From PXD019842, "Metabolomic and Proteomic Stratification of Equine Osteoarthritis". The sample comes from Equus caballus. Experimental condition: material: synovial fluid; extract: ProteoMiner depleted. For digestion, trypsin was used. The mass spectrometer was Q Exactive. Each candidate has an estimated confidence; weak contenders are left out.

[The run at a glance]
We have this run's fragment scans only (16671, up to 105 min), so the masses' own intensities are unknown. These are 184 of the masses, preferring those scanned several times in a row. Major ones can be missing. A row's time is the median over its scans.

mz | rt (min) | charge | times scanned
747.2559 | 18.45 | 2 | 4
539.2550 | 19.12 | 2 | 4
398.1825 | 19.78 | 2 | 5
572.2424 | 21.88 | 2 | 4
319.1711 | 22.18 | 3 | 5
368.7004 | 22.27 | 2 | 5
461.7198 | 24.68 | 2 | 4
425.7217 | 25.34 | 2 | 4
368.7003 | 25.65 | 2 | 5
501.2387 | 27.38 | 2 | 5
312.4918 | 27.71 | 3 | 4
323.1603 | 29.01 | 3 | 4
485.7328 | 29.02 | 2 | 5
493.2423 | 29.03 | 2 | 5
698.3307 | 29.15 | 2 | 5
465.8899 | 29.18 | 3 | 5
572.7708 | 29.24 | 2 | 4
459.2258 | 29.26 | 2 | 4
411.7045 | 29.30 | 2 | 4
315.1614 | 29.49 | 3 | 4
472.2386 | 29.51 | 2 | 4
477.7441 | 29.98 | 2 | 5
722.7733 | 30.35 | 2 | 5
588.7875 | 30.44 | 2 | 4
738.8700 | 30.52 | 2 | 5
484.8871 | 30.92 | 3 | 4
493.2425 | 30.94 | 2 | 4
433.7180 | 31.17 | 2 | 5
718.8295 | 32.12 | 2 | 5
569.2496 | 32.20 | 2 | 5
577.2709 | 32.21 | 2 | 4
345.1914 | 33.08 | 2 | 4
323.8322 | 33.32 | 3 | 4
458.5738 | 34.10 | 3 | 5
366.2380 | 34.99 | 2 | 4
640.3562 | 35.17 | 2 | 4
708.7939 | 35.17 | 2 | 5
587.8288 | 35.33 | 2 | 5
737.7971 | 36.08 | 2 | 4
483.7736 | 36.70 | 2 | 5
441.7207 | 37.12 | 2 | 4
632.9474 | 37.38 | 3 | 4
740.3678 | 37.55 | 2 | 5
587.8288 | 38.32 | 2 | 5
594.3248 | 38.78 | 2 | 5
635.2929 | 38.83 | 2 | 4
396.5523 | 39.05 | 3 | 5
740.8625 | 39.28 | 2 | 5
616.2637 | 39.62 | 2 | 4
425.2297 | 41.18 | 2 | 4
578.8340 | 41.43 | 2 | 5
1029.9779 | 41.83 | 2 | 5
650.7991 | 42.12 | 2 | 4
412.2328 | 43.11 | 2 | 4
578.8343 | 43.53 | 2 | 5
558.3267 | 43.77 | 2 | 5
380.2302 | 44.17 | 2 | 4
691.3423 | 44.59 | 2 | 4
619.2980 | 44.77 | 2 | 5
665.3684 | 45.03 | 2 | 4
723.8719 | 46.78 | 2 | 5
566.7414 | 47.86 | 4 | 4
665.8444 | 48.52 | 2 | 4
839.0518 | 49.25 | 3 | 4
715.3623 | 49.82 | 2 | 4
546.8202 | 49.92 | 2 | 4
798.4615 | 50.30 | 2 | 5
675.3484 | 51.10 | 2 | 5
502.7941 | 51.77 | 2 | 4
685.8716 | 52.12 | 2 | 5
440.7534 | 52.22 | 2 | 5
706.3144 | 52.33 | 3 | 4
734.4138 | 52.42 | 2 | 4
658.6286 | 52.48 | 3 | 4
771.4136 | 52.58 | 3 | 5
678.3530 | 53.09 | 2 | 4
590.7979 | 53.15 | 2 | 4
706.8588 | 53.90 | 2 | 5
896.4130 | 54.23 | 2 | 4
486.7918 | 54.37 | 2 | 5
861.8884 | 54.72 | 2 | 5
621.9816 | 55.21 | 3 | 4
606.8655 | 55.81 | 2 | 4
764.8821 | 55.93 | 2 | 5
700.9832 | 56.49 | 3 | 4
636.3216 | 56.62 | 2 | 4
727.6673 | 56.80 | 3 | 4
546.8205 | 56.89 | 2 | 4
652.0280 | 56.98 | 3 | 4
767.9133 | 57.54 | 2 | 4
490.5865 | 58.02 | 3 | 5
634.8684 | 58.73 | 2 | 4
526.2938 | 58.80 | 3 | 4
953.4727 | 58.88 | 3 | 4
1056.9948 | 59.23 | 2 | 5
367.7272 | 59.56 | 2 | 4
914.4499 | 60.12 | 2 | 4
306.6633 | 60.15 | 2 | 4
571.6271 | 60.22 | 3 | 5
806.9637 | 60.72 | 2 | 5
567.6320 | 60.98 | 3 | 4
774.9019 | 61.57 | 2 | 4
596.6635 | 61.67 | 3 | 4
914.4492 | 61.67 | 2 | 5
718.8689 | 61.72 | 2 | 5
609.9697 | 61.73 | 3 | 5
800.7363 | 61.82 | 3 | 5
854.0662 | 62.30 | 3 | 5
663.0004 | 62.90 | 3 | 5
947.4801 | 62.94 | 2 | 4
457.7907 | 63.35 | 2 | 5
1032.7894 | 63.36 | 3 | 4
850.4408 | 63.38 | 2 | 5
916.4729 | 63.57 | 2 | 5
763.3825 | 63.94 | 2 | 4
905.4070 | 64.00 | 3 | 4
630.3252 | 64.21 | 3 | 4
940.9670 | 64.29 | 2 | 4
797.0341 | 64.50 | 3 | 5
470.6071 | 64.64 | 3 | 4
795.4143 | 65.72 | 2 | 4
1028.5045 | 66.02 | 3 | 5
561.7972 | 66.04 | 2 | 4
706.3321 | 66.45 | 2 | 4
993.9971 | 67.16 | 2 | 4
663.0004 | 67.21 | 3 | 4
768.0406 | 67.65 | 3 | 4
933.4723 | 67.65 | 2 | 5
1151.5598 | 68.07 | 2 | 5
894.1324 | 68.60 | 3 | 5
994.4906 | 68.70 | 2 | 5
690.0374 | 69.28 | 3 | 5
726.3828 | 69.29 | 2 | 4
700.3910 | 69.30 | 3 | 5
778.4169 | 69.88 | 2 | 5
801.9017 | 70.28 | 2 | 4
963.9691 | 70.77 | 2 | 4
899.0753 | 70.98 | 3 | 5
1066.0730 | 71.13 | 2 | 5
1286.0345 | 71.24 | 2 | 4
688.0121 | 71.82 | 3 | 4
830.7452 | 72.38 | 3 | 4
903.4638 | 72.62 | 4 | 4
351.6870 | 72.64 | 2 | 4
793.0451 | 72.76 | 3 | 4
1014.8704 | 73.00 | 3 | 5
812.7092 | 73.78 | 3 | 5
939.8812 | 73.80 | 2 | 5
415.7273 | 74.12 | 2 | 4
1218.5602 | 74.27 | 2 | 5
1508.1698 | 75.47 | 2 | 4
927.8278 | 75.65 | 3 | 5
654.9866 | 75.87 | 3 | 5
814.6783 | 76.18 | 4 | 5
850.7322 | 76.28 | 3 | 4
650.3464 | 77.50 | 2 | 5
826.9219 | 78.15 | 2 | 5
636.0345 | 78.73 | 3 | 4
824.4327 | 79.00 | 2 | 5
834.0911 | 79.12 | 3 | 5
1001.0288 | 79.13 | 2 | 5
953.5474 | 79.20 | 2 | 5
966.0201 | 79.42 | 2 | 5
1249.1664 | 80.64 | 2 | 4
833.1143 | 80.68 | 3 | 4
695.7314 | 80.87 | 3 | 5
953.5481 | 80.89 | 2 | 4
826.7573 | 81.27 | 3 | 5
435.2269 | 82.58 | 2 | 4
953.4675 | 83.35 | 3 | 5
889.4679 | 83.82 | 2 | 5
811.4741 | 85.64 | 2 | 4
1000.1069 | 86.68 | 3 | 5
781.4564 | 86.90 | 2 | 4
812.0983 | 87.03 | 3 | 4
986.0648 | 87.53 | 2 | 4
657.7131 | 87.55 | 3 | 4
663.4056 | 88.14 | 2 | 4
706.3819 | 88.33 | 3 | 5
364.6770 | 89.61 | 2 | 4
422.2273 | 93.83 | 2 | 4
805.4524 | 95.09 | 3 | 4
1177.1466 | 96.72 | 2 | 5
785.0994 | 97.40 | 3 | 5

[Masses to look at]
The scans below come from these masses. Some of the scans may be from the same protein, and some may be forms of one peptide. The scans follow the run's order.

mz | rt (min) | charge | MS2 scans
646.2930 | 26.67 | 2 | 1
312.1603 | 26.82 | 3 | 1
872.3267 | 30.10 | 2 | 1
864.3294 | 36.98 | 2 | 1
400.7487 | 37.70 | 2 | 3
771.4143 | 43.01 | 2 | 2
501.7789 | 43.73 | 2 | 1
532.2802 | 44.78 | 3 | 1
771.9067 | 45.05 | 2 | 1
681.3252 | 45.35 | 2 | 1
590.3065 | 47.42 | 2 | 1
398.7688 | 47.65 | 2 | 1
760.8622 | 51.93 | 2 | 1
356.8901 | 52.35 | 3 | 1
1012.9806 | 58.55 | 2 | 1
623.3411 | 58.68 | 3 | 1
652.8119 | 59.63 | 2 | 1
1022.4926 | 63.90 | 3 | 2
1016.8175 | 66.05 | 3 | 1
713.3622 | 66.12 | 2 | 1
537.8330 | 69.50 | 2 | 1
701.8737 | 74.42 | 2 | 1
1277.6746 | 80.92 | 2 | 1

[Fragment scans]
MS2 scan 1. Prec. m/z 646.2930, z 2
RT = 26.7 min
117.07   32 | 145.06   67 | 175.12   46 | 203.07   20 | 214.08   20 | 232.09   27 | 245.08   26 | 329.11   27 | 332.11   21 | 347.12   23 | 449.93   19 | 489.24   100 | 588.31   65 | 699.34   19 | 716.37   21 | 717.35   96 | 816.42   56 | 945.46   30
Fragment ions: y1 at 175.12; y4 at 489.24; y5 at 588.31; y6 at 717.35; y7 at 816.42; y8 at 945.46; b2 at 145.06; b3 at 232.09; b4 at 347.12; y6-H2O at 699.34; b3-H2O at 214.08; b4-H2O at 329.11; a2 at 117.07; int(SD) at 203.07; int(DE) at 245.08; int(SDE) at 332.11
Rank 1: SGSDEVQ[Deamidated]VGQER - almost certain, 98%

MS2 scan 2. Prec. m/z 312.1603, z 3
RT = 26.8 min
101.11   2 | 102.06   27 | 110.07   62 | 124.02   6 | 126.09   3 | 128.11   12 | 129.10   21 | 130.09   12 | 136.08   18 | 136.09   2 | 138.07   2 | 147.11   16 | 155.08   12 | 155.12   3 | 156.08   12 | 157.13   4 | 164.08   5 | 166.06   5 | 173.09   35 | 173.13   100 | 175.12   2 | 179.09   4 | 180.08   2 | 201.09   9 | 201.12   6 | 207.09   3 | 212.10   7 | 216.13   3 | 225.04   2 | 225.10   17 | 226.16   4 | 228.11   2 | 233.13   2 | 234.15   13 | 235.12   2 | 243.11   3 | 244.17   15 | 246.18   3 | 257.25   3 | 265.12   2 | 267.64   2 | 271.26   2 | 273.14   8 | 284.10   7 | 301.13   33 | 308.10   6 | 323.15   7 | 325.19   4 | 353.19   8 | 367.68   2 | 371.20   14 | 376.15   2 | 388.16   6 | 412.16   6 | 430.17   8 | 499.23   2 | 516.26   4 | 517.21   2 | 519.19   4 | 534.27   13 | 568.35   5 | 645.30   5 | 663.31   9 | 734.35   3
Fragment ions: y1 at 175.12; y6 at 734.35; y6++ at 367.68; b2 at 201.12; b5 at 516.26; b6 at 663.31; y4-NH3 at 517.21; b6-H2O at 645.30; a2 at 173.13
Rank 1: ISLSDM[Oxidation]PR - less likely, 35%

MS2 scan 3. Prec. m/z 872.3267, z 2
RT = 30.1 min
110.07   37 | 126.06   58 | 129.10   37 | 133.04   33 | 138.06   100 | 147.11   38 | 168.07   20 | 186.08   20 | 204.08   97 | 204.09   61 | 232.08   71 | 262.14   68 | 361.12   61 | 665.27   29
Fragment ions: y1 at 147.11; y2 at 262.14; b2 at 232.08; b3 at 361.12; y1-H2O at 129.10; a1 at 133.04; a2 at 204.08; imm. H at 110.07
Rank 1: C[Carbamidomethyl]AEESC[Carbamidomethyl]FM[Oxidation]HQADDK - highly likely, 90%

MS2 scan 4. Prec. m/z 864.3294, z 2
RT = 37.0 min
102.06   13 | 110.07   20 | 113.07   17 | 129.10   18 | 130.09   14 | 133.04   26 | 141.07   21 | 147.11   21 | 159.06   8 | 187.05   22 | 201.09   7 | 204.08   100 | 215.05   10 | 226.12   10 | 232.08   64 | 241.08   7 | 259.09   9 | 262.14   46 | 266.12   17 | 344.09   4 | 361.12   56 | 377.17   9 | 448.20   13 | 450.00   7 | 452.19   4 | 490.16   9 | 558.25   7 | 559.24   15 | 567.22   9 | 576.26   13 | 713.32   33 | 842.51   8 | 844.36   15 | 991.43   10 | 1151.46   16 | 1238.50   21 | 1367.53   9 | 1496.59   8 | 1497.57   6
Relative to scan 3, this peptide measures about 15.99 Da lighter. The peaks in common include scan 3's b2, b3, y1 and y2.
Fragment ions: y1 at 147.11; y2 at 262.14; y3 at 377.17; y4 at 448.20; y5 at 576.26; y6 at 713.32; y7 at 844.36; y8 at 991.43; y9 at 1151.46; y10 at 1238.50; y11 at 1367.53; y12 at 1496.59; b2 at 232.08; b3 at 361.12; b4 at 490.16; y1-H2O at 129.10; y1-NH3 at 130.09; y5-H2O at 558.25; y5-NH3 at 559.24; a1 at 133.04; a2 at 204.08; int(AE) at 201.09; int(EE-H2O) at 241.08; int(EE) at 259.09; int(HQ) at 266.12; int(HQAD) at 452.19; imm. E at 102.06; imm. H at 110.07
Rank 1: C[Carbamidomethyl]AEESC[Carbamidomethyl]FMHQADDK - almost certain, 99%

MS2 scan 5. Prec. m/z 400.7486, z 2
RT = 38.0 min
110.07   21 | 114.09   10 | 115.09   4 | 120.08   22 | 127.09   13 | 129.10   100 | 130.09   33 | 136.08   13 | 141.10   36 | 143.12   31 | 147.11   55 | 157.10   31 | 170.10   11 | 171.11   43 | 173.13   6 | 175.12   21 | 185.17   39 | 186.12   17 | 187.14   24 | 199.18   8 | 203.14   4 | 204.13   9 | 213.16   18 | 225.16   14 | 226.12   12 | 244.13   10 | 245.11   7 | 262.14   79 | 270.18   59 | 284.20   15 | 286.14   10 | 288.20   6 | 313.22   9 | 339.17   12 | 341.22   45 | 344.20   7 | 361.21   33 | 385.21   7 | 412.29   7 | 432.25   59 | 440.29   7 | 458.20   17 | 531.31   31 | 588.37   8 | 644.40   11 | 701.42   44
Fragment ions: y1 at 147.11; y2 at 262.14; y3 at 361.21; y4 at 432.25; y5 at 531.31; y6 at 644.40; y7 at 701.42; b2 at 157.10; b3 at 270.18; b5 at 440.29; y1-NH3 at 130.09; y2-H2O at 244.13; y2-NH3 at 245.11; a2 at 129.10; a5 at 412.29; int(GL-CO) at 143.12; int(GL) at 171.11; int(LV-CO) at 185.17; int(LV) at 213.16; int(LVA) at 284.20; int(AVD) at 286.14; int(GLVA) at 341.22; int(VAVD) at 385.21
Rank 1: VGLVAVDK - about even, 50%; or VGIVAVDK - about even, 50%
Mass alone cannot separate the I and L versions.

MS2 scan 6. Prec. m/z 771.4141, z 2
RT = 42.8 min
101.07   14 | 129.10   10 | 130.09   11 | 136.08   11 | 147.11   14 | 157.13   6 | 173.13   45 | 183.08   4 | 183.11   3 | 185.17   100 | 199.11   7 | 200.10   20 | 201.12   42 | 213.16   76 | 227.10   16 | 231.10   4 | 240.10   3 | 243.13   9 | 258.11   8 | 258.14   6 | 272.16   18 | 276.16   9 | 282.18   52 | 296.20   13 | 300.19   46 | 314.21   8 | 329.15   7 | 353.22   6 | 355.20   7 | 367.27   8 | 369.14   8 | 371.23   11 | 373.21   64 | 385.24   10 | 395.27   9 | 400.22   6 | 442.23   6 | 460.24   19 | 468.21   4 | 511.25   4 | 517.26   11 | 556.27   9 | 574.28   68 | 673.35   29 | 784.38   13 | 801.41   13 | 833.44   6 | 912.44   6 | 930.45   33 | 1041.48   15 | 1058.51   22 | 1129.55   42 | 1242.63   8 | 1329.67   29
Fragment ions: y1 at 147.11; y2 at 276.16; y3 at 373.21; y4 at 460.24; y5 at 517.26; y6 at 574.28; y7 at 673.35; y8 at 801.41; y9 at 930.45; y10 at 1058.51; y11 at 1129.55; y12 at 1242.63; y13 at 1329.67; b2 at 213.16; b3 at 300.19; y1-H2O at 129.10; y1-NH3 at 130.09; y2-H2O at 258.14; y3-H2O at 355.20; y4-H2O at 442.23; y6-H2O at 556.27; y8-NH3 at 784.38; y9-H2O at 912.44; y10-NH3 at 1041.48; b3-H2O at 282.18; b4-H2O at 395.27; a2 at 185.17; int(LS-CO) at 173.13; int(LS-H2O) at 183.11; int(PE-CO) at 199.11; int(AQ) at 200.10; int(LS) at 201.12; int(PE) at 227.10; int(QE-H2O) at 240.10; int(QE) at 258.11; int(SLA) at 272.16; int(LSL-H2O) at 296.20; int(LSL) at 314.21; int(AQE) at 329.15; int(LSLA) at 385.24; int(SLAQ) at 400.22; imm. Q at 101.07
Rank 1: VLSLAQEQVGGSPEK - almost certain, 99%

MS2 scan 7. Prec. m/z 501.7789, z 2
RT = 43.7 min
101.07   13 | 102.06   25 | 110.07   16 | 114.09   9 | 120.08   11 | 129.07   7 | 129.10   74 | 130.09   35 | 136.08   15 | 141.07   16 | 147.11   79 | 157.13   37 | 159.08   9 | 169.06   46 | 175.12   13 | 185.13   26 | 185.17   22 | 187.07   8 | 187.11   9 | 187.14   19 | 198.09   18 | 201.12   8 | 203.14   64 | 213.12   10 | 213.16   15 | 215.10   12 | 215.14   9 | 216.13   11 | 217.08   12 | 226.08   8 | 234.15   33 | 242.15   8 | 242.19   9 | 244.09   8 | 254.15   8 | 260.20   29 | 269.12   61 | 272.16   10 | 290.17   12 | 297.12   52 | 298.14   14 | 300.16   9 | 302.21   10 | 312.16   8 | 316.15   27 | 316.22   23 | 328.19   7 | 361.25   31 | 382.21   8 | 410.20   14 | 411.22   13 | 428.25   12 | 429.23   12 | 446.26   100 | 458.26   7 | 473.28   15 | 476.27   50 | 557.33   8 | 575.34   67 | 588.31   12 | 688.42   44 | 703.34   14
Fragment ions: y1 at 147.11; y2 at 260.20; y3 at 361.25; y4 at 476.27; y5 at 575.34; y6 at 688.42; b2 at 187.07; b3 at 244.09; y1-H2O at 129.10; y1-NH3 at 130.09; y2-H2O at 242.19; y4-H2O at 458.26; y5-H2O at 557.33; y9-H2O++ at 428.25; b2-H2O at 169.06; b3-H2O at 226.08; b4-H2O at 297.12; b5-H2O at 410.20; a1 at 102.06; a2 at 159.08; int(GAL) at 242.15; int(VDT-H2O) at 298.14; int(VDT) at 316.15; int(LVD) at 328.19; int(LVDT) at 429.23
Rank 1: EGGALVDTLK - almost certain, 99%

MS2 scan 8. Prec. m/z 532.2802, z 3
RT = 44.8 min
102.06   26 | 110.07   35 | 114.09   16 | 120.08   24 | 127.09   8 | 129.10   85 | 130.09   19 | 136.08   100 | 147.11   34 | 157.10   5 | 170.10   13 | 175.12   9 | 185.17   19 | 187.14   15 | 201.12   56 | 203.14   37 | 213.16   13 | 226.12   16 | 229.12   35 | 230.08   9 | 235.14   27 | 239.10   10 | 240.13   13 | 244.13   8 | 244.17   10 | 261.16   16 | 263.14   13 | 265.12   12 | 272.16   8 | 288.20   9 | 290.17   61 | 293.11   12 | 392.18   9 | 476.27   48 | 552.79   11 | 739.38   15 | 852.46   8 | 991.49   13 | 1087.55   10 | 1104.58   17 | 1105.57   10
Fragment ions: y1 at 147.11; y2 at 261.16; y8 at 991.49; y9 at 1104.58; y9++ at 552.79; b2 at 229.12; b3 at 392.18; y1-H2O at 129.10; y1-NH3 at 130.09; y2-NH3 at 244.13; y9-NH3 at 1087.55; y12-H2O++ at 739.38; a2 at 201.12; imm. E at 102.06; imm. Y at 136.08
Rank 1: VEYVIGRYPQENK - almost certain, 99%

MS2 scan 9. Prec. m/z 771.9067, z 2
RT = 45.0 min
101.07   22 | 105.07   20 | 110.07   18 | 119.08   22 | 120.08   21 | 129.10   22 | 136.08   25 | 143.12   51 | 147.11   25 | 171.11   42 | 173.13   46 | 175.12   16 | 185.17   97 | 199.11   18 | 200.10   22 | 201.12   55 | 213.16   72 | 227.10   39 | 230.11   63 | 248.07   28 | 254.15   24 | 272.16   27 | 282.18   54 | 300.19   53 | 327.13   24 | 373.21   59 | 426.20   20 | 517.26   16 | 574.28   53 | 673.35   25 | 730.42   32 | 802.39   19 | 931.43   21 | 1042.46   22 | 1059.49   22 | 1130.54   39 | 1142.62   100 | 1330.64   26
Relative to scan 6, this peptide measures about 0.99 Da heavier. Recurring here: scan 6's b2, b3, y1, y3, y5, y6 and y7. Shifted by that mass: that scan's y8 to 802.39, y9 to 931.43, y10 to 1059.49, y11 to 1130.54, y13 to 1330.64.
Fragment ions: y1 at 147.11; y3 at 373.21; y5 at 517.26; y6 at 574.28; y7 at 673.35; y8 at 802.39; y9 at 931.43; y10 at 1059.49; y11 at 1130.54; y13 at 1330.64; b2 at 213.16; b3 at 300.19; y1-H2O at 129.10; y10-NH3 at 1042.46; b3-H2O at 282.18; a2 at 185.17; int(LS-CO) at 173.13; int(PE-CO) at 199.11; int(AQ) at 200.10; int(LS) at 201.12; int(PE) at 227.10; int(SLA-H2O) at 254.15; int(SLA) at 272.16; imm. Q at 101.07
Rank 1: VLSLAQEQ[Deamidated]VGGSPEK - almost certain, 99%

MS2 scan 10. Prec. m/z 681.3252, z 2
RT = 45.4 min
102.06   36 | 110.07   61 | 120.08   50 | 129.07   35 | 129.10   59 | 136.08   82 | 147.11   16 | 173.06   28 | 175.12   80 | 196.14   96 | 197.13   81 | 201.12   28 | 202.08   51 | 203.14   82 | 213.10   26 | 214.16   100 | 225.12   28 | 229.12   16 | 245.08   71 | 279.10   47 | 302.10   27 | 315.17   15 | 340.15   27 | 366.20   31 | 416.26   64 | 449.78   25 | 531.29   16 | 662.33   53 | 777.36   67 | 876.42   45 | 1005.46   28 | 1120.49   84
Fragment ions: y1 at 175.12; y3 at 416.26; y4 at 531.29; y5 at 662.33; y6 at 777.36; y7 at 876.42; y8 at 1005.46; y9 at 1120.49; b2-NH3 at 225.12; b3-NH3 at 340.15; a2 at 214.16; imm. E at 102.06
Rank 1: QIDEVDMDLQR - almost certain, 99%

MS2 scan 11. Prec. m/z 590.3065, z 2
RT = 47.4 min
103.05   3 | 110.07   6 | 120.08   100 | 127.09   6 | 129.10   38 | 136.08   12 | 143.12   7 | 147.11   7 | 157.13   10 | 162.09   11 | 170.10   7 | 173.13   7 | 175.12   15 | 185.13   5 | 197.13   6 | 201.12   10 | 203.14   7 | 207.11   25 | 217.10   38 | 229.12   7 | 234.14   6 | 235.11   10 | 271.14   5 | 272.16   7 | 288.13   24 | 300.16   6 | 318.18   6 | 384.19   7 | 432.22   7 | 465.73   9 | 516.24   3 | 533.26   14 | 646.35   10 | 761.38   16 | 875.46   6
Fragment ions: y1 at 147.11; y3 at 318.18; y4 at 432.22; y6 at 646.35; y7 at 761.38; b2 at 235.11; y1-H2O at 129.10; b2-H2O at 217.10; b3-H2O at 288.13; b5-H2O at 516.24; a2 at 207.11; int(AL-CO) at 157.13; int(AL) at 185.13; int(LD-CO) at 201.12; int(LD) at 229.12; int(SAL) at 272.16; int(ALD) at 300.16; imm. F at 120.08
Rank 1: FSALDLTNNGK - almost certain, 99%

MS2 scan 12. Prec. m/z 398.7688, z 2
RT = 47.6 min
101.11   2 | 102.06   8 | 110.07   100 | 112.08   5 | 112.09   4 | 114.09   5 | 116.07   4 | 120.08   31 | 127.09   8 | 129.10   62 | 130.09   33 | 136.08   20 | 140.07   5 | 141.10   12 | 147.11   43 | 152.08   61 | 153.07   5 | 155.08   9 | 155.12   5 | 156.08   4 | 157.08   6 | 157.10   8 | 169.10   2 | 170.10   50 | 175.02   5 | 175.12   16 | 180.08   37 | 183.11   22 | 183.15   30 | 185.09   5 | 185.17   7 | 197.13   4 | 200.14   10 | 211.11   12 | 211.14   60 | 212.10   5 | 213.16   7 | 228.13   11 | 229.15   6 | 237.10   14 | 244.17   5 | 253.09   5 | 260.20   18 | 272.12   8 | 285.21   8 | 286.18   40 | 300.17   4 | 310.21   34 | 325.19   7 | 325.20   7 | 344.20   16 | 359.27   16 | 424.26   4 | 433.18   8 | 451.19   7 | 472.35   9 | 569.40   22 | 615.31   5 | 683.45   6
Fragment ions: y1 at 147.11; y2 at 260.20; y3 at 359.27; y4 at 472.35; y5 at 569.40; y5++ at 285.21; y6 at 683.45; b2 at 228.13; b3 at 325.19; y1-H2O at 129.10; y1-NH3 at 130.09; b2-NH3 at 211.11; a2 at 200.14; imm. K at 101.11
Rank 1: INPLVLK - almost certain, 99%

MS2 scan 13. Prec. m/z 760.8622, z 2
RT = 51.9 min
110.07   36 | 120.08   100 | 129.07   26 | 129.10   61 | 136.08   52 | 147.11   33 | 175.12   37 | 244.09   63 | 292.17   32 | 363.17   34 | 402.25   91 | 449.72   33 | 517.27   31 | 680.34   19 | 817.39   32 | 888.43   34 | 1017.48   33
Fragment ions: y1 at 175.12; y3 at 402.25; y4 at 517.27; y5 at 680.34; y6 at 817.39; y7 at 888.43; y8 at 1017.48; b2 at 129.07; b3 at 244.09; imm. H at 110.07; imm. F at 120.08; imm. Y at 136.08
Rank 1: AGDFLEAHYN[Deamidated]NLR - almost certain, 98%

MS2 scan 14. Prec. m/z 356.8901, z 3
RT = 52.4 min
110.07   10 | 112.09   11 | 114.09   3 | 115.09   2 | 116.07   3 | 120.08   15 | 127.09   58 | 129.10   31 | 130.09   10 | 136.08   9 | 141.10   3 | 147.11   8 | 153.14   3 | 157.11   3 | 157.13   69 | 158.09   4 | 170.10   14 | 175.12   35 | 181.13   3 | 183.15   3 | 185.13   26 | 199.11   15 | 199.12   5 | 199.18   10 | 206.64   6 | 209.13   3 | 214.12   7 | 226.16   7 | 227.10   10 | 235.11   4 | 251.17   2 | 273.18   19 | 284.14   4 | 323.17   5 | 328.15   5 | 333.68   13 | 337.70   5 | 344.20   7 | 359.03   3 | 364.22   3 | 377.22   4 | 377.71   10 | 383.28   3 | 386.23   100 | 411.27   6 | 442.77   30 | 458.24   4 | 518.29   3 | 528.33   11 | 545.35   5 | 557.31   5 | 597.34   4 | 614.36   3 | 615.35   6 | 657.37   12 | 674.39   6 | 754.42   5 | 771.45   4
Fragment ions: y1 at 147.11; y4 at 545.35; y4++ at 273.18; y5 at 674.39; y5++ at 337.70; y6 at 771.45; y6++ at 386.23; y7++ at 442.77; b2 at 185.13; y1-H2O at 129.10; y1-NH3 at 130.09; y4-NH3 at 528.33; y5-NH3 at 657.37; y6-NH3 at 754.42; y6-H2O++ at 377.22; y6-NH3++ at 377.71; a2 at 157.13; int(PE-CO) at 199.11; int(PE) at 227.10; imm. R-NH3 at 112.09
Rank 1: ALIPENRKK - more likely than not, 80%; or ALIPEKRNK - less likely, 10%
More than one peptide fits the precursor and some of the fragments.

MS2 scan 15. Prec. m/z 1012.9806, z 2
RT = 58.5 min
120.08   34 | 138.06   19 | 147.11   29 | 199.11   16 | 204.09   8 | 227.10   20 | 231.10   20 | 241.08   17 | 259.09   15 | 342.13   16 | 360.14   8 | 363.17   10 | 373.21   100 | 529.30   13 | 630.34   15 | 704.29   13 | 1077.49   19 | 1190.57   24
Fragment ions: y1 at 147.11; y3 at 373.21; y5 at 529.30; y6 at 630.34; y10 at 1077.49; y11 at 1190.57; b2 at 259.09; b3 at 360.14; b2-H2O at 241.08; b3-H2O at 342.13; b6-H2O at 704.29; a2 at 231.10; int(PE-CO) at 199.11; int(PE) at 227.10; int(TFN) at 363.17; imm. F at 120.08
Rank 1: EETFNTLLC[Carbamidomethyl]ASETGVPEK - highly likely, 90%

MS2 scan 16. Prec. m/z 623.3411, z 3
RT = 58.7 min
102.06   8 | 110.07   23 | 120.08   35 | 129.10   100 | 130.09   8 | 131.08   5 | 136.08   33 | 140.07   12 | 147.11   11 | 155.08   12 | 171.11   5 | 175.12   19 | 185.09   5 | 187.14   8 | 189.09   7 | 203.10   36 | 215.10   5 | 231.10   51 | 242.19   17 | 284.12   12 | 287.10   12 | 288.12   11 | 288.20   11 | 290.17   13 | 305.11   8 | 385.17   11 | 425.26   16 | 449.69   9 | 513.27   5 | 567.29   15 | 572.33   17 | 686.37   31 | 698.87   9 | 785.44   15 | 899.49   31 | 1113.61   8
Fragment ions: y1 at 175.12; y2 at 288.20; y3 at 425.26; y4 at 572.33; y5 at 686.37; y6 at 785.44; y7 at 899.49; y9 at 1113.61; y12++ at 698.87; b2 at 231.10; a2 at 203.10; int(PG) at 155.08; int(LK) at 242.19; int(PGE) at 284.12; int(GET) at 288.12; int(PGET) at 385.17; imm. E at 102.06; imm. H at 110.07; imm. F at 120.08
Rank 1: TELKPGETLNVNFHLR - almost certain, 99%

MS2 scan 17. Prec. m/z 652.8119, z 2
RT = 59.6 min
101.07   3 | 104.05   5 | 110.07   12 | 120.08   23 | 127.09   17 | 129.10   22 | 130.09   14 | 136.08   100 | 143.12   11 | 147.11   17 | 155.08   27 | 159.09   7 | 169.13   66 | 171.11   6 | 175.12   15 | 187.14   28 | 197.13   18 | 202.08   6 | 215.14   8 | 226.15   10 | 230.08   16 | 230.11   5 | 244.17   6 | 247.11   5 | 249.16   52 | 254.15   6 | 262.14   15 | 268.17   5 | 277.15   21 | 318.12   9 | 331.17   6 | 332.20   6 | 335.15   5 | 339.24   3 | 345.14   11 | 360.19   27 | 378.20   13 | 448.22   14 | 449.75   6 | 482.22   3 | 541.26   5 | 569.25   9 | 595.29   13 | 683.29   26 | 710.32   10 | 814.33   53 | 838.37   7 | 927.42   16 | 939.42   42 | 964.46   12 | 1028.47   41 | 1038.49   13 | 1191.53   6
Fragment ions: y1 at 175.12; y2 at 335.15; y3 at 482.22; y4 at 569.25; y5 at 683.29; y6 at 814.33; y7 at 927.42; y8 at 1028.47; y9 at 1191.53; b2 at 277.15; b3 at 378.20; y2-NH3 at 318.12; b3-H2O at 360.19; a2 at 249.16; int(TI-CO) at 187.14; int(TI-H2O) at 197.13; int(NS) at 202.08; int(TI) at 215.14; imm. M at 104.05; imm. F at 120.08; imm. Y at 136.08
Rank 1: LYTIMNSFC[Carbamidomethyl]R - almost certain, 99%

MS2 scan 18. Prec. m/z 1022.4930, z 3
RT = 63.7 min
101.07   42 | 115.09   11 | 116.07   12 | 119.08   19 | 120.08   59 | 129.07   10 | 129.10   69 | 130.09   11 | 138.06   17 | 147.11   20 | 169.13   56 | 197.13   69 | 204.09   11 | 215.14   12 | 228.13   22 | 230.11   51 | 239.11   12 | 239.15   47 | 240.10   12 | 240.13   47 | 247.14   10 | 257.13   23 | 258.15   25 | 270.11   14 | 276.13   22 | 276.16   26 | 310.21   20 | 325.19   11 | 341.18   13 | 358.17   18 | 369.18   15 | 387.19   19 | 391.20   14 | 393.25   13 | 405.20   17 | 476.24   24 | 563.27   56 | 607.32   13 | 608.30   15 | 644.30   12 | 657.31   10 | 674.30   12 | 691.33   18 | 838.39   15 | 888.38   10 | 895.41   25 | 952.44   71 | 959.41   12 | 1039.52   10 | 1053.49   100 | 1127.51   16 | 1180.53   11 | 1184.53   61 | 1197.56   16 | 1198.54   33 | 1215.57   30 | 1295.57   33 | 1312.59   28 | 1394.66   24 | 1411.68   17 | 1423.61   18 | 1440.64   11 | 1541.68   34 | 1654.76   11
Fragment ions: y1 at 147.11; y2 at 276.16; y3 at 405.20; y4 at 476.24; y5 at 563.27; y6 at 691.33; y7 at 838.39; y8 at 895.41; y9 at 952.44; y10 at 1053.49; y11 at 1184.53; y13 at 1440.64; y14 at 1541.68; y15 at 1654.76; b11 at 1215.57; b13 at 1411.68; y1-H2O at 129.10; y1-NH3 at 130.09; y2-H2O at 258.15; y3-H2O at 387.19; y6-NH3 at 674.30; y13-NH3 at 1423.61; b2-H2O at 239.15; b2-NH3 at 240.13; b2-H2O++ at 120.08; b6-H2O at 607.32; b6-NH3 at 608.30; b10-NH3 at 1127.51; b11-H2O at 1197.56; b11-NH3 at 1198.54; b13-NH3 at 1394.66; a1 at 101.07; int(PV-CO) at 169.13; int(PV) at 197.13; int(IT) at 215.14; int(TQ) at 230.11; int(QQ) at 257.13; int(PDG) at 270.11; int(FQ) at 276.13; int(PVI) at 310.21; int(KPD) at 341.18; int(TQQ) at 358.17; int(PDGV) at 369.18; int(PDGVFQ) at 644.30
Rank 1: QKPDGVFQEDAPVITQQMTGGFQSAEEK - almost certain, 99%

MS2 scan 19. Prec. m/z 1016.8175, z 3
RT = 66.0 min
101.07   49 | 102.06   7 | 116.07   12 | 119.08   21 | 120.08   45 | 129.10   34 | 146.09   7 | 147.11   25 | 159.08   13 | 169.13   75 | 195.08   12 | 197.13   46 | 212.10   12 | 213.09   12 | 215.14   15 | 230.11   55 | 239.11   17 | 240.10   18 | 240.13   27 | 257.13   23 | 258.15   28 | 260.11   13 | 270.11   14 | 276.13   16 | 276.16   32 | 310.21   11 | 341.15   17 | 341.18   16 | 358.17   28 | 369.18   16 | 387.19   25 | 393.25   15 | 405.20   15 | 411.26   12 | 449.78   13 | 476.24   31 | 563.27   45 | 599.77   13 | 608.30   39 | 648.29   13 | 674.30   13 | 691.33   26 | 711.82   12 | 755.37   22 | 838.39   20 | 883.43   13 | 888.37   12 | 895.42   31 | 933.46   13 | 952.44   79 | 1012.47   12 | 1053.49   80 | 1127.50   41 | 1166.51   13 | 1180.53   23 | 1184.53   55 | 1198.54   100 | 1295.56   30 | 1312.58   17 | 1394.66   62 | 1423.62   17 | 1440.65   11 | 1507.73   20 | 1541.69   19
Against scan 18, this peptide measures about 17.03 Da lighter. The peaks in common include that scan's y6, y7, y8, y9, y10, y11, y13 and y14. Shifted by that mass: that scan's b11 to 1198.54, b13 to 1394.66.
Fragment ions: y1 at 147.11; y2 at 276.16; y3 at 405.20; y4 at 476.24; y5 at 563.27; y6 at 691.33; y7 at 838.39; y8 at 895.42; y9 at 952.44; y10 at 1053.49; y11 at 1184.53; y12 at 1312.58; y13 at 1440.65; y14 at 1541.69; b2 at 240.13; b6 at 608.30; b7 at 755.37; b8 at 883.43; b9 at 1012.47; b10 at 1127.50; b11 at 1198.54; b11++ at 599.77; b12++ at 648.29; b13 at 1394.66; y1-H2O at 129.10; y2-H2O at 258.15; y3-H2O at 387.19; y6-NH3 at 674.30; y11-H2O at 1166.51; y12-NH3 at 1295.56; y13-NH3 at 1423.62; y13-H2O++ at 711.82; b11-H2O at 1180.53; int(TG) at 159.08; int(PV-CO) at 169.13; int(PV) at 197.13; int(TQ-H2O) at 212.10; int(PD) at 213.09; int(IT) at 215.14; int(TQ) at 230.11; int(QQ) at 257.13; int(QM) at 260.11; int(PDG) at 270.11; int(FQ) at 276.13; int(PVI) at 310.21; int(KPD) at 341.18; int(TQQ) at 358.17; int(PDGV) at 369.18; int(PVIT) at 411.26; imm. Q at 101.07; imm. E at 102.06; imm. F at 120.08
Rank 1: [Gln->pyro-Glu]-QKPDGVFQEDAPVITQQMTGGFQSAEEK - almost certain, 99%

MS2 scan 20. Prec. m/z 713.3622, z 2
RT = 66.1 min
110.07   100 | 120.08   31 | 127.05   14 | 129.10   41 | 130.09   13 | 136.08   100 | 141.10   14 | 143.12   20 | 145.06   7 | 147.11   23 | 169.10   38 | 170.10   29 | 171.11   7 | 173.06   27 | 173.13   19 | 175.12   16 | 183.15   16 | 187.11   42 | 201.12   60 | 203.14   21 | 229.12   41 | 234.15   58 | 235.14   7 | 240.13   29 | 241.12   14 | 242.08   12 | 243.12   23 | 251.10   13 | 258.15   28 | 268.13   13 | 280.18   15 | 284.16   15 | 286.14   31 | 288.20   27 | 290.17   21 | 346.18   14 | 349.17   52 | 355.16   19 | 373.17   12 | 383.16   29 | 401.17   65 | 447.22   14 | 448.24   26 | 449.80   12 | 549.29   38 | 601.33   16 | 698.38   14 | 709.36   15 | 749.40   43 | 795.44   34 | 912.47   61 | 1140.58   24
Fragment ions: y1 at 147.11; y2 at 234.15; y3 at 349.17; y4 at 448.24; y5 at 549.29; y7 at 749.40; y8 at 912.47; y10 at 1140.58; b2 at 173.06; b3 at 286.14; b4 at 401.17; y1-H2O at 129.10; y1-NH3 at 130.09; b3-H2O at 268.13; b4-H2O at 383.16; a2 at 145.06; a3 at 258.15; a4 at 373.17; int(GI-CO) at 143.12; int(GI) at 171.11; int(SL-CO) at 173.13; int(SL) at 201.12; int(ID) at 229.12; int(YS) at 251.10; imm. Y at 136.08
Rank 1: N[Deamidated]GIDIYSLTVDSK - almost certain, 98%

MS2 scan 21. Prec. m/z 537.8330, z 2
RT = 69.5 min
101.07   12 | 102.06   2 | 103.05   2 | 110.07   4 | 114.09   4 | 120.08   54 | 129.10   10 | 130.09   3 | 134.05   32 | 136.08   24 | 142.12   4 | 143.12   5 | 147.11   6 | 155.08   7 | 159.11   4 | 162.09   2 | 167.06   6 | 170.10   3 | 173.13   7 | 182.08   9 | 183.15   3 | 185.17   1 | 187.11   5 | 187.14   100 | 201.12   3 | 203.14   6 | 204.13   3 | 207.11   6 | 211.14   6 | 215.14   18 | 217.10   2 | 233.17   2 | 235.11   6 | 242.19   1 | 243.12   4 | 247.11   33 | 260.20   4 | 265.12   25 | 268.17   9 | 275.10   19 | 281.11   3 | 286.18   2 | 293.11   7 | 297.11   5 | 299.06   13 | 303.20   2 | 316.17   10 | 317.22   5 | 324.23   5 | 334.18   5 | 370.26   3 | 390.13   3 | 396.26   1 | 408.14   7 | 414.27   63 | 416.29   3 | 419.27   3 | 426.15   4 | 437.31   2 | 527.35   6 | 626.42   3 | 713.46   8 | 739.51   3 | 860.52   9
Fragment ions: y1 at 147.11; y2 at 260.20; y3 at 317.22; y4 at 414.27; y5 at 527.35; y6 at 626.42; y7 at 713.46; y8 at 860.52; b2 at 215.14; y1-H2O at 129.10; y1-NH3 at 130.09; y2-H2O at 242.19; y4-H2O at 396.26; a2 at 187.14; int(PG) at 155.08; int(SV-CO) at 159.11; int(IP-CO) at 183.15; int(SV) at 187.11; int(FS-CO) at 207.11; int(IP) at 211.14; int(FS-H2O) at 217.10; int(FS) at 235.11; int(IPG) at 268.17; int(FSV-H2O) at 316.17; int(FSV) at 334.18; imm. F at 120.08
Rank 1: TLFSVIPGLK - almost certain, 99%

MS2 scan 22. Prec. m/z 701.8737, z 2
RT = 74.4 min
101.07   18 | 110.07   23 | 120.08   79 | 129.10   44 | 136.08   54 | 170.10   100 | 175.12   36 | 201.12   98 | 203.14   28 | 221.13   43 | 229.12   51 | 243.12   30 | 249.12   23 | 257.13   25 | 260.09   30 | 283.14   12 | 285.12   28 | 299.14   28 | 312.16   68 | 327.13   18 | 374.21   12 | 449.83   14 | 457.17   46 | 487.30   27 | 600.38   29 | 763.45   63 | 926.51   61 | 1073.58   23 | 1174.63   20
Fragment ions: y1 at 175.12; y3 at 374.21; y4 at 487.30; y5 at 600.38; y6 at 763.45; y7 at 926.51; y8 at 1073.58; y9 at 1174.63; b2 at 229.12; b3-H2O at 312.16; a2 at 201.12; int(TF-CO) at 221.13; int(TF) at 249.12; int(YY-CO) at 299.14; int(YY) at 327.13; imm. Q at 101.07; imm. F at 120.08; imm. Y at 136.08
Rank 1: DLTFYYLIQAR - almost certain, 99%

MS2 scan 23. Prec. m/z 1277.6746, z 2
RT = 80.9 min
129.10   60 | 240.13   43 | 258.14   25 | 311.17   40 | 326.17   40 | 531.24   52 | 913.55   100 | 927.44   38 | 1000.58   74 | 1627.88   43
Fragment ions: y9 at 913.55; y10 at 1000.58; y17 at 1627.88; b2 at 258.14; b5 at 531.24; b9 at 927.44; b2-H2O at 240.13; b3-H2O at 311.17; a1 at 129.10; int(DPL) at 326.17
Rank 1: [Carbamidomethyl]-VTASDPLDALGSEGALSPGGLTSLLR - about even, 40%

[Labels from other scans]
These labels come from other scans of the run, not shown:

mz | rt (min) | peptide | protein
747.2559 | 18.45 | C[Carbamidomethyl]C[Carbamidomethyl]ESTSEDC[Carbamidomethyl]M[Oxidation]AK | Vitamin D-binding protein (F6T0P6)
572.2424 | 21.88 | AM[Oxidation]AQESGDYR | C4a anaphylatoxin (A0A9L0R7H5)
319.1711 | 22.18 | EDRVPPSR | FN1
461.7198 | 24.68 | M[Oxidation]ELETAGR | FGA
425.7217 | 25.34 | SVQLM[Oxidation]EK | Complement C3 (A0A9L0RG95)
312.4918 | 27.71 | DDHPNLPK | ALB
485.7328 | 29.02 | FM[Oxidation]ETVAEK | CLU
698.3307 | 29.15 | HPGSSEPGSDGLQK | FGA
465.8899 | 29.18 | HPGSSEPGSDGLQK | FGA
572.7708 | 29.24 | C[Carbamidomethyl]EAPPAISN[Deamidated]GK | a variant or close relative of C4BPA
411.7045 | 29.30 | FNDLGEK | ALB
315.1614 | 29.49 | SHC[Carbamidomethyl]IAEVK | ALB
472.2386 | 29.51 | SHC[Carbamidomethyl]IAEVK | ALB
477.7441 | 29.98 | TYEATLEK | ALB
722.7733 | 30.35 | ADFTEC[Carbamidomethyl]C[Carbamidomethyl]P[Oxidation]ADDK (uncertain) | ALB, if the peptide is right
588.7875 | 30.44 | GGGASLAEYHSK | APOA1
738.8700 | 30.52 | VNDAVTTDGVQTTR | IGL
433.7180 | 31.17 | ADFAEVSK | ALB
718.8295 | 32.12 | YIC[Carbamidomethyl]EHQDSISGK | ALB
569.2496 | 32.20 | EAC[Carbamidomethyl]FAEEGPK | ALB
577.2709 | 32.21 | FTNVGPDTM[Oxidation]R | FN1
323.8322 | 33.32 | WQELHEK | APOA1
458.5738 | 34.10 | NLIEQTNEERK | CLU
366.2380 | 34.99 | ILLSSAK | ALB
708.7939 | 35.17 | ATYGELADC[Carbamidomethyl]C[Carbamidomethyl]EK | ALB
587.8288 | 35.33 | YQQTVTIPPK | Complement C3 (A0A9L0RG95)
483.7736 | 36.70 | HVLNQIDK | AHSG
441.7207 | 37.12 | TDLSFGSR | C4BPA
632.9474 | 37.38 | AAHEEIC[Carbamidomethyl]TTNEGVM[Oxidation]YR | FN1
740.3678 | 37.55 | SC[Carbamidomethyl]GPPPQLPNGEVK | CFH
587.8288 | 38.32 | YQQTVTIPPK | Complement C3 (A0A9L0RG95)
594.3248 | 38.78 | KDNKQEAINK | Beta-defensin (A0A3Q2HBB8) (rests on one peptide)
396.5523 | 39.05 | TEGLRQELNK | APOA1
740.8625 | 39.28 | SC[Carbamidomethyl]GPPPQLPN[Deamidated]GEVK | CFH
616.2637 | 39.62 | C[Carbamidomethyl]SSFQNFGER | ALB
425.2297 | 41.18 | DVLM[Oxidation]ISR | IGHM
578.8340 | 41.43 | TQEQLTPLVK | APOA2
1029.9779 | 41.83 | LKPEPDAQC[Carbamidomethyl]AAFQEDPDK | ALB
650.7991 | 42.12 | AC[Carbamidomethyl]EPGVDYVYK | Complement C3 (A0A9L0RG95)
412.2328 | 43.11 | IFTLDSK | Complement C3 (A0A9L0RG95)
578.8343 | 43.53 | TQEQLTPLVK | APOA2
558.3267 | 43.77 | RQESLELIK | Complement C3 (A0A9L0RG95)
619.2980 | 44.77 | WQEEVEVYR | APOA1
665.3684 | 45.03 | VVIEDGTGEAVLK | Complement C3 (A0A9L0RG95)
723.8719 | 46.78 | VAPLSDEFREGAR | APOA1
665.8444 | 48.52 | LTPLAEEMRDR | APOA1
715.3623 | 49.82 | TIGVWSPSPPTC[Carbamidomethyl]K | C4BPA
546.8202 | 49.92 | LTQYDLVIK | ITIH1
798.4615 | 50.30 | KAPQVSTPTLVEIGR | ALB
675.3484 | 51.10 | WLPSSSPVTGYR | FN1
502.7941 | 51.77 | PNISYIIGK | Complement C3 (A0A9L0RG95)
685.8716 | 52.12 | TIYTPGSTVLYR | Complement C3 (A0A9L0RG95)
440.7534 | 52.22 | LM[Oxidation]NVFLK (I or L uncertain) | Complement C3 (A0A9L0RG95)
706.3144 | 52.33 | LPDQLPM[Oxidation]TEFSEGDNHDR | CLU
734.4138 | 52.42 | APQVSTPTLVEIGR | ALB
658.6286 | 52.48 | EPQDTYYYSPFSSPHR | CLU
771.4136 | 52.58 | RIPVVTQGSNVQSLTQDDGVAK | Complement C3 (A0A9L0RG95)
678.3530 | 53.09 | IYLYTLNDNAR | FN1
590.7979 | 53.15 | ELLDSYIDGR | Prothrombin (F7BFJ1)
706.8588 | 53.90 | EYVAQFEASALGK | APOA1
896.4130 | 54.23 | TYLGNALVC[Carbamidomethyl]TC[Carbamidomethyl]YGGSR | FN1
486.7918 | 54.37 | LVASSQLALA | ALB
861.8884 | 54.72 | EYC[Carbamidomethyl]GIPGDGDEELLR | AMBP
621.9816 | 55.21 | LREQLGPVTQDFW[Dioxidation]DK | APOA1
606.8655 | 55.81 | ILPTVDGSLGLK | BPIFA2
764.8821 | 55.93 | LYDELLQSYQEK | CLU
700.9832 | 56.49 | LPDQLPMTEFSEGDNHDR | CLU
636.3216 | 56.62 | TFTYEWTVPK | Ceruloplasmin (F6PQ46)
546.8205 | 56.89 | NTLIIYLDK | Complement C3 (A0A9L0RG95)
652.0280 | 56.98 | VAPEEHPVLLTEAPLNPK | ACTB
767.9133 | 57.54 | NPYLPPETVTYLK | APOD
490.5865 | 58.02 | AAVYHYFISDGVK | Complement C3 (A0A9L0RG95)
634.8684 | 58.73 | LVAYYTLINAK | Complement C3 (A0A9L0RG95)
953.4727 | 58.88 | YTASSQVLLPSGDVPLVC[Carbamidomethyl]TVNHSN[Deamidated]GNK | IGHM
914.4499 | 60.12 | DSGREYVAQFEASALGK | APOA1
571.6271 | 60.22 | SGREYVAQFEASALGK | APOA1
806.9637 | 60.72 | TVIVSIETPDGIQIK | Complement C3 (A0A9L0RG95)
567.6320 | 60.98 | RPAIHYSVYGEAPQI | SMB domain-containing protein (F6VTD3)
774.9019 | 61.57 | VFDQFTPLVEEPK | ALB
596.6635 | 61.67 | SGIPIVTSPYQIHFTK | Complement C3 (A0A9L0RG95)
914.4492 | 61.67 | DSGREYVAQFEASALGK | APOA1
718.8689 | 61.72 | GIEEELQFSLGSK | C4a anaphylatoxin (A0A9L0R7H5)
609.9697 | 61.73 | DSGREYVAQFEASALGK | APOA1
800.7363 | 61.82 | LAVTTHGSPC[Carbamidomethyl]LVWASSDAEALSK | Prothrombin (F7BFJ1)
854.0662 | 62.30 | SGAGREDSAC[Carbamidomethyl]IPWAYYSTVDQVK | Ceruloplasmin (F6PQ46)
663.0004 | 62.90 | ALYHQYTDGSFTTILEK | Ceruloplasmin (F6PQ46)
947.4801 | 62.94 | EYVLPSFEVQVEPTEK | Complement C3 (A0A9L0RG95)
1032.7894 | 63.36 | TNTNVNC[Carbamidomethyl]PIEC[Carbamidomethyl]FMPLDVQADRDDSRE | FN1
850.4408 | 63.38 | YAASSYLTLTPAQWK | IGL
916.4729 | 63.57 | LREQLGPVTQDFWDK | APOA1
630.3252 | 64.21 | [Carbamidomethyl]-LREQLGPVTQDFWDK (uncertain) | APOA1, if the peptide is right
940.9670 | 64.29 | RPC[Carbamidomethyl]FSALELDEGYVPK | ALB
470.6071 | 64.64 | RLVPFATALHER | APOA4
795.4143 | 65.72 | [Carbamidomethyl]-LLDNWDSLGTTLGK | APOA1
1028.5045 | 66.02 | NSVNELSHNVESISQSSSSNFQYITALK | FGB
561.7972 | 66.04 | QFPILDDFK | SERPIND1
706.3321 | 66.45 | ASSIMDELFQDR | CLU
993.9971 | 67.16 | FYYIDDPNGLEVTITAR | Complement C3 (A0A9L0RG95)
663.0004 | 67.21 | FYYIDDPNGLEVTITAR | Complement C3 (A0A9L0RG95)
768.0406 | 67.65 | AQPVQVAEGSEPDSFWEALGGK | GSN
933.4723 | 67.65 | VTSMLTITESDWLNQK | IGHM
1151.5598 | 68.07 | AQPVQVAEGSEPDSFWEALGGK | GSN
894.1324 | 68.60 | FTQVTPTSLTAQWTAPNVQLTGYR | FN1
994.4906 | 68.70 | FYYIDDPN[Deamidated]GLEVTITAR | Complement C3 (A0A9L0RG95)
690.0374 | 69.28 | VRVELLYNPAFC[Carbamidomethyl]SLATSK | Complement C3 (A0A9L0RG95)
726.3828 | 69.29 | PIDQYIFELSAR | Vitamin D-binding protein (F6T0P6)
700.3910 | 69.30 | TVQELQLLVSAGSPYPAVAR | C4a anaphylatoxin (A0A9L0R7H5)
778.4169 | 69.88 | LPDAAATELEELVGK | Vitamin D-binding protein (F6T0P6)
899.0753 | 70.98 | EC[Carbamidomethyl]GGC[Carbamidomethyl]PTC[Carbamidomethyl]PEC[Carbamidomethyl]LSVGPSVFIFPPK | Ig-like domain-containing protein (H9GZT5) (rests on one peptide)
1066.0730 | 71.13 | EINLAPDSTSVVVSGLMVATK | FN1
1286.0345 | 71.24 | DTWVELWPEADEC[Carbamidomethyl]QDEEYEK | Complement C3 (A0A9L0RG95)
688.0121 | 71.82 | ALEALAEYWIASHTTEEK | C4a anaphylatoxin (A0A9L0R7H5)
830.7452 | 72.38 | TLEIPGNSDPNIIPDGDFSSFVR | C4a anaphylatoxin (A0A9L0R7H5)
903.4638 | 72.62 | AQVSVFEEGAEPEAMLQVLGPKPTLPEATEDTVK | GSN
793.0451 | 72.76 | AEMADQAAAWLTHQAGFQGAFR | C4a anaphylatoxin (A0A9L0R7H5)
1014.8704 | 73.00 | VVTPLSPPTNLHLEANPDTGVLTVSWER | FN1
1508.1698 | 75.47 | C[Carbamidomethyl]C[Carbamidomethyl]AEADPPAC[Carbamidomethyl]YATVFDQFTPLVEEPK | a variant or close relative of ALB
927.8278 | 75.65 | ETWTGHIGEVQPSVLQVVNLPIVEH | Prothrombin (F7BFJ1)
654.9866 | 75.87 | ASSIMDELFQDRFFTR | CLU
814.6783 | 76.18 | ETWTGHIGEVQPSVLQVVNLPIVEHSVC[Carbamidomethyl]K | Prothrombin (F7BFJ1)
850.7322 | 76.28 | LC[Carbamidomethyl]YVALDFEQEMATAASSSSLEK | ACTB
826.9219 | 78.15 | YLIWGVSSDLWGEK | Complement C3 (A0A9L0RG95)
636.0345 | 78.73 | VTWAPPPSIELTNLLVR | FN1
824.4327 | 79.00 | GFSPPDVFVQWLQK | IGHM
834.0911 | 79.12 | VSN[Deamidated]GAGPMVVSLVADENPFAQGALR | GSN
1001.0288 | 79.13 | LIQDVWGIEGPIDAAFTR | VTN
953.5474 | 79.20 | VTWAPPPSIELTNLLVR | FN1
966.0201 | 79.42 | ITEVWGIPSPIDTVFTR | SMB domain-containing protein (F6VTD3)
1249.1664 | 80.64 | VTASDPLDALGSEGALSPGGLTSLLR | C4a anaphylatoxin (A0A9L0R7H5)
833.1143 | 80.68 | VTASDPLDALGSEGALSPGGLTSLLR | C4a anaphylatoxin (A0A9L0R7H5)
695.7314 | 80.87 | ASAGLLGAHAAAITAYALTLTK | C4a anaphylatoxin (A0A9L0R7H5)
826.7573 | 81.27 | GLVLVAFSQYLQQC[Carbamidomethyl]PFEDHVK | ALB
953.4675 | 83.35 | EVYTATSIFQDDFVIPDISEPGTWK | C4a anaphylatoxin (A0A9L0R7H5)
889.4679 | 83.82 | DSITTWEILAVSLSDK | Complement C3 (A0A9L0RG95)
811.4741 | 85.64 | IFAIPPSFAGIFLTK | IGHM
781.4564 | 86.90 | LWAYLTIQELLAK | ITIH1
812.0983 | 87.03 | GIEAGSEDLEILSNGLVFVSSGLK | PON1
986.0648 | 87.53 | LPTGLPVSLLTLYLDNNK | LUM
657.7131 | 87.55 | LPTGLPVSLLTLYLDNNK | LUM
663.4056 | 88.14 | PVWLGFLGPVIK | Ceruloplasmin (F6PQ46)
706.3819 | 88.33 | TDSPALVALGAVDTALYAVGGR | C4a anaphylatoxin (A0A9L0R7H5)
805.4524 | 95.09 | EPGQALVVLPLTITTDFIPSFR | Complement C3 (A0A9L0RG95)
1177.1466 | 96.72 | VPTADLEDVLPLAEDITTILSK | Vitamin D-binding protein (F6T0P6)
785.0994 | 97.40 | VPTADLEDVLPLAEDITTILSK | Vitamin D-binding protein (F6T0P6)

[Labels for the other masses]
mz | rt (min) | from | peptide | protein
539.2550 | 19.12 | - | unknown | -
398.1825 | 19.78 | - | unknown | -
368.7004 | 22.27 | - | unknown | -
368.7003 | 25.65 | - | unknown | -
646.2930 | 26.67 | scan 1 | SGSDEVQ[Deamidated]VGQER | Complement C3 (A0A9L0RG95)
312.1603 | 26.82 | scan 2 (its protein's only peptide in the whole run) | ISLSDM[Oxidation]PR (only a guess) | ZMYND8, if the peptide is right (rests on one peptide)
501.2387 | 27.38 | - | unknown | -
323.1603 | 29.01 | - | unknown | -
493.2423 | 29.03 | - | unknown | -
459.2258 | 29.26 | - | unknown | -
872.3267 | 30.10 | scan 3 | C[Carbamidomethyl]AEESC[Carbamidomethyl]FM[Oxidation]HQADDK | Complement C3 (A0A9L0RG95)
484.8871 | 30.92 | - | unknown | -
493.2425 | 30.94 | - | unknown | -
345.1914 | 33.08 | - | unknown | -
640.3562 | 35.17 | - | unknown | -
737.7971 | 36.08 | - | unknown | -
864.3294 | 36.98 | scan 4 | C[Carbamidomethyl]AEESC[Carbamidomethyl]FMHQADDK | Complement C3 (A0A9L0RG95)
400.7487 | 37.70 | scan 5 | VGLVAVDK (I or L uncertain) | Complement C3 (A0A9L0RG95)
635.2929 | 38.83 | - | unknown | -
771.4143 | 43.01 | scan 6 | VLSLAQEQVGGSPEK | C4a anaphylatoxin (A0A9L0R7H5)
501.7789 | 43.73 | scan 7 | EGGALVDTLK | APOB
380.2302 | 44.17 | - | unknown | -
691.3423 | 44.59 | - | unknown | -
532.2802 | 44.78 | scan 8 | VEYVIGRYPQENK | F13A1
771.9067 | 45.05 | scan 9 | VLSLAQEQ[Deamidated]VGGSPEK | C4a anaphylatoxin (A0A9L0R7H5)
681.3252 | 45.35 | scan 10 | QIDEVDMDLQR | APOB
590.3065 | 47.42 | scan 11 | FSALDLTNNGK | APOB
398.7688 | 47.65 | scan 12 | INPLVLK | APOB
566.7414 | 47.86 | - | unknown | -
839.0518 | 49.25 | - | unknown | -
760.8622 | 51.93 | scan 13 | AGDFLEAHYN[Deamidated]NLR | Complement C3 (A0A9L0RG95)
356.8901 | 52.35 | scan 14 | ALIPENRKK (uncertain) | -
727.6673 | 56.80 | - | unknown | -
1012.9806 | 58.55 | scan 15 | EETFNTLLC[Carbamidomethyl]ASETGVPEK | Pregnancy zone protein (F6REX3)
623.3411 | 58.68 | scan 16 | TELKPGETLNVNFHLR | Complement C3 (A0A9L0RG95)
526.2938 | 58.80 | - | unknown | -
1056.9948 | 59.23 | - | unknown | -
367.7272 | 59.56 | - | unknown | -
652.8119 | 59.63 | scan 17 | LYTIMNSFC[Carbamidomethyl]R | CYTL1
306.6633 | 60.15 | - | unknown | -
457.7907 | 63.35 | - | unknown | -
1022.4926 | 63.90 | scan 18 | QKPDGVFQEDAPVITQQMTGGFQSAEEK | a variant or close relative of Complement C3 (A0A9L0RG95)
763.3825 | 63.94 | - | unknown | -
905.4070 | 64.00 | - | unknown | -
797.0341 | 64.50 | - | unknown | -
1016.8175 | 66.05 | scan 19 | [Gln->pyro-Glu]-QKPDGVFQEDAPVITQQMTGGFQSAEEK | a variant or close relative of Complement C3 (A0A9L0RG95)
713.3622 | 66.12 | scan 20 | N[Deamidated]GIDIYSLTVDSK | ITIH4
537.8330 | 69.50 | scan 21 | TLFSVIPGLK | ITIH4
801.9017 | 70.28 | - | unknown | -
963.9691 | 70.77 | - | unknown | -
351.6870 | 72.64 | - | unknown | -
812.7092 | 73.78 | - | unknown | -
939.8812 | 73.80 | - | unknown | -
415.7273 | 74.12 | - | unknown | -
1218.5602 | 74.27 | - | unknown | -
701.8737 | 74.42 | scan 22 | DLTFYYLIQAR | Pregnancy zone protein (F6REX3)
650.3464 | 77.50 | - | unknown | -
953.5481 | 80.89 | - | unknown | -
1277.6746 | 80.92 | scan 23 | [Carbamidomethyl]-VTASDPLDALGSEGALSPGGLTSLLR (only a guess) | C4a anaphylatoxin (A0A9L0R7H5), if the peptide is right
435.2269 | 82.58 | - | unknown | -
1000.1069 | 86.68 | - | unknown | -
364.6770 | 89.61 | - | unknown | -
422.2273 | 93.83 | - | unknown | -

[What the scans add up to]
- Scans 1, 3, 4, 5, 13, 16, 18 and 19: 6 peptides of Complement C3 (C3, A0A9L0RG95) or of its close relatives.
- Scans 7, 10, 11 and 12: 4 peptides of Apolipoprotein B (APOB, A0A3Q2HRX3). These scans cover residues 1020-1029, 1797-1807, 2814-2820 and 4110-4120 of its 4562 residues.
- Scans 15 and 22: 2 peptides of Pregnancy zone protein (LOC100061763, F6REX3). These scans cover residues 490-500 and 919-936 of its 1477 residues.
- Scans 20 and 21: 2 peptides of Inter-alpha-trypsin inhibitor heavy chain 4 (ITIH4, A0A3Q2H3F6). These scans cover residues 107-119 and 871-880 of its 984 residues.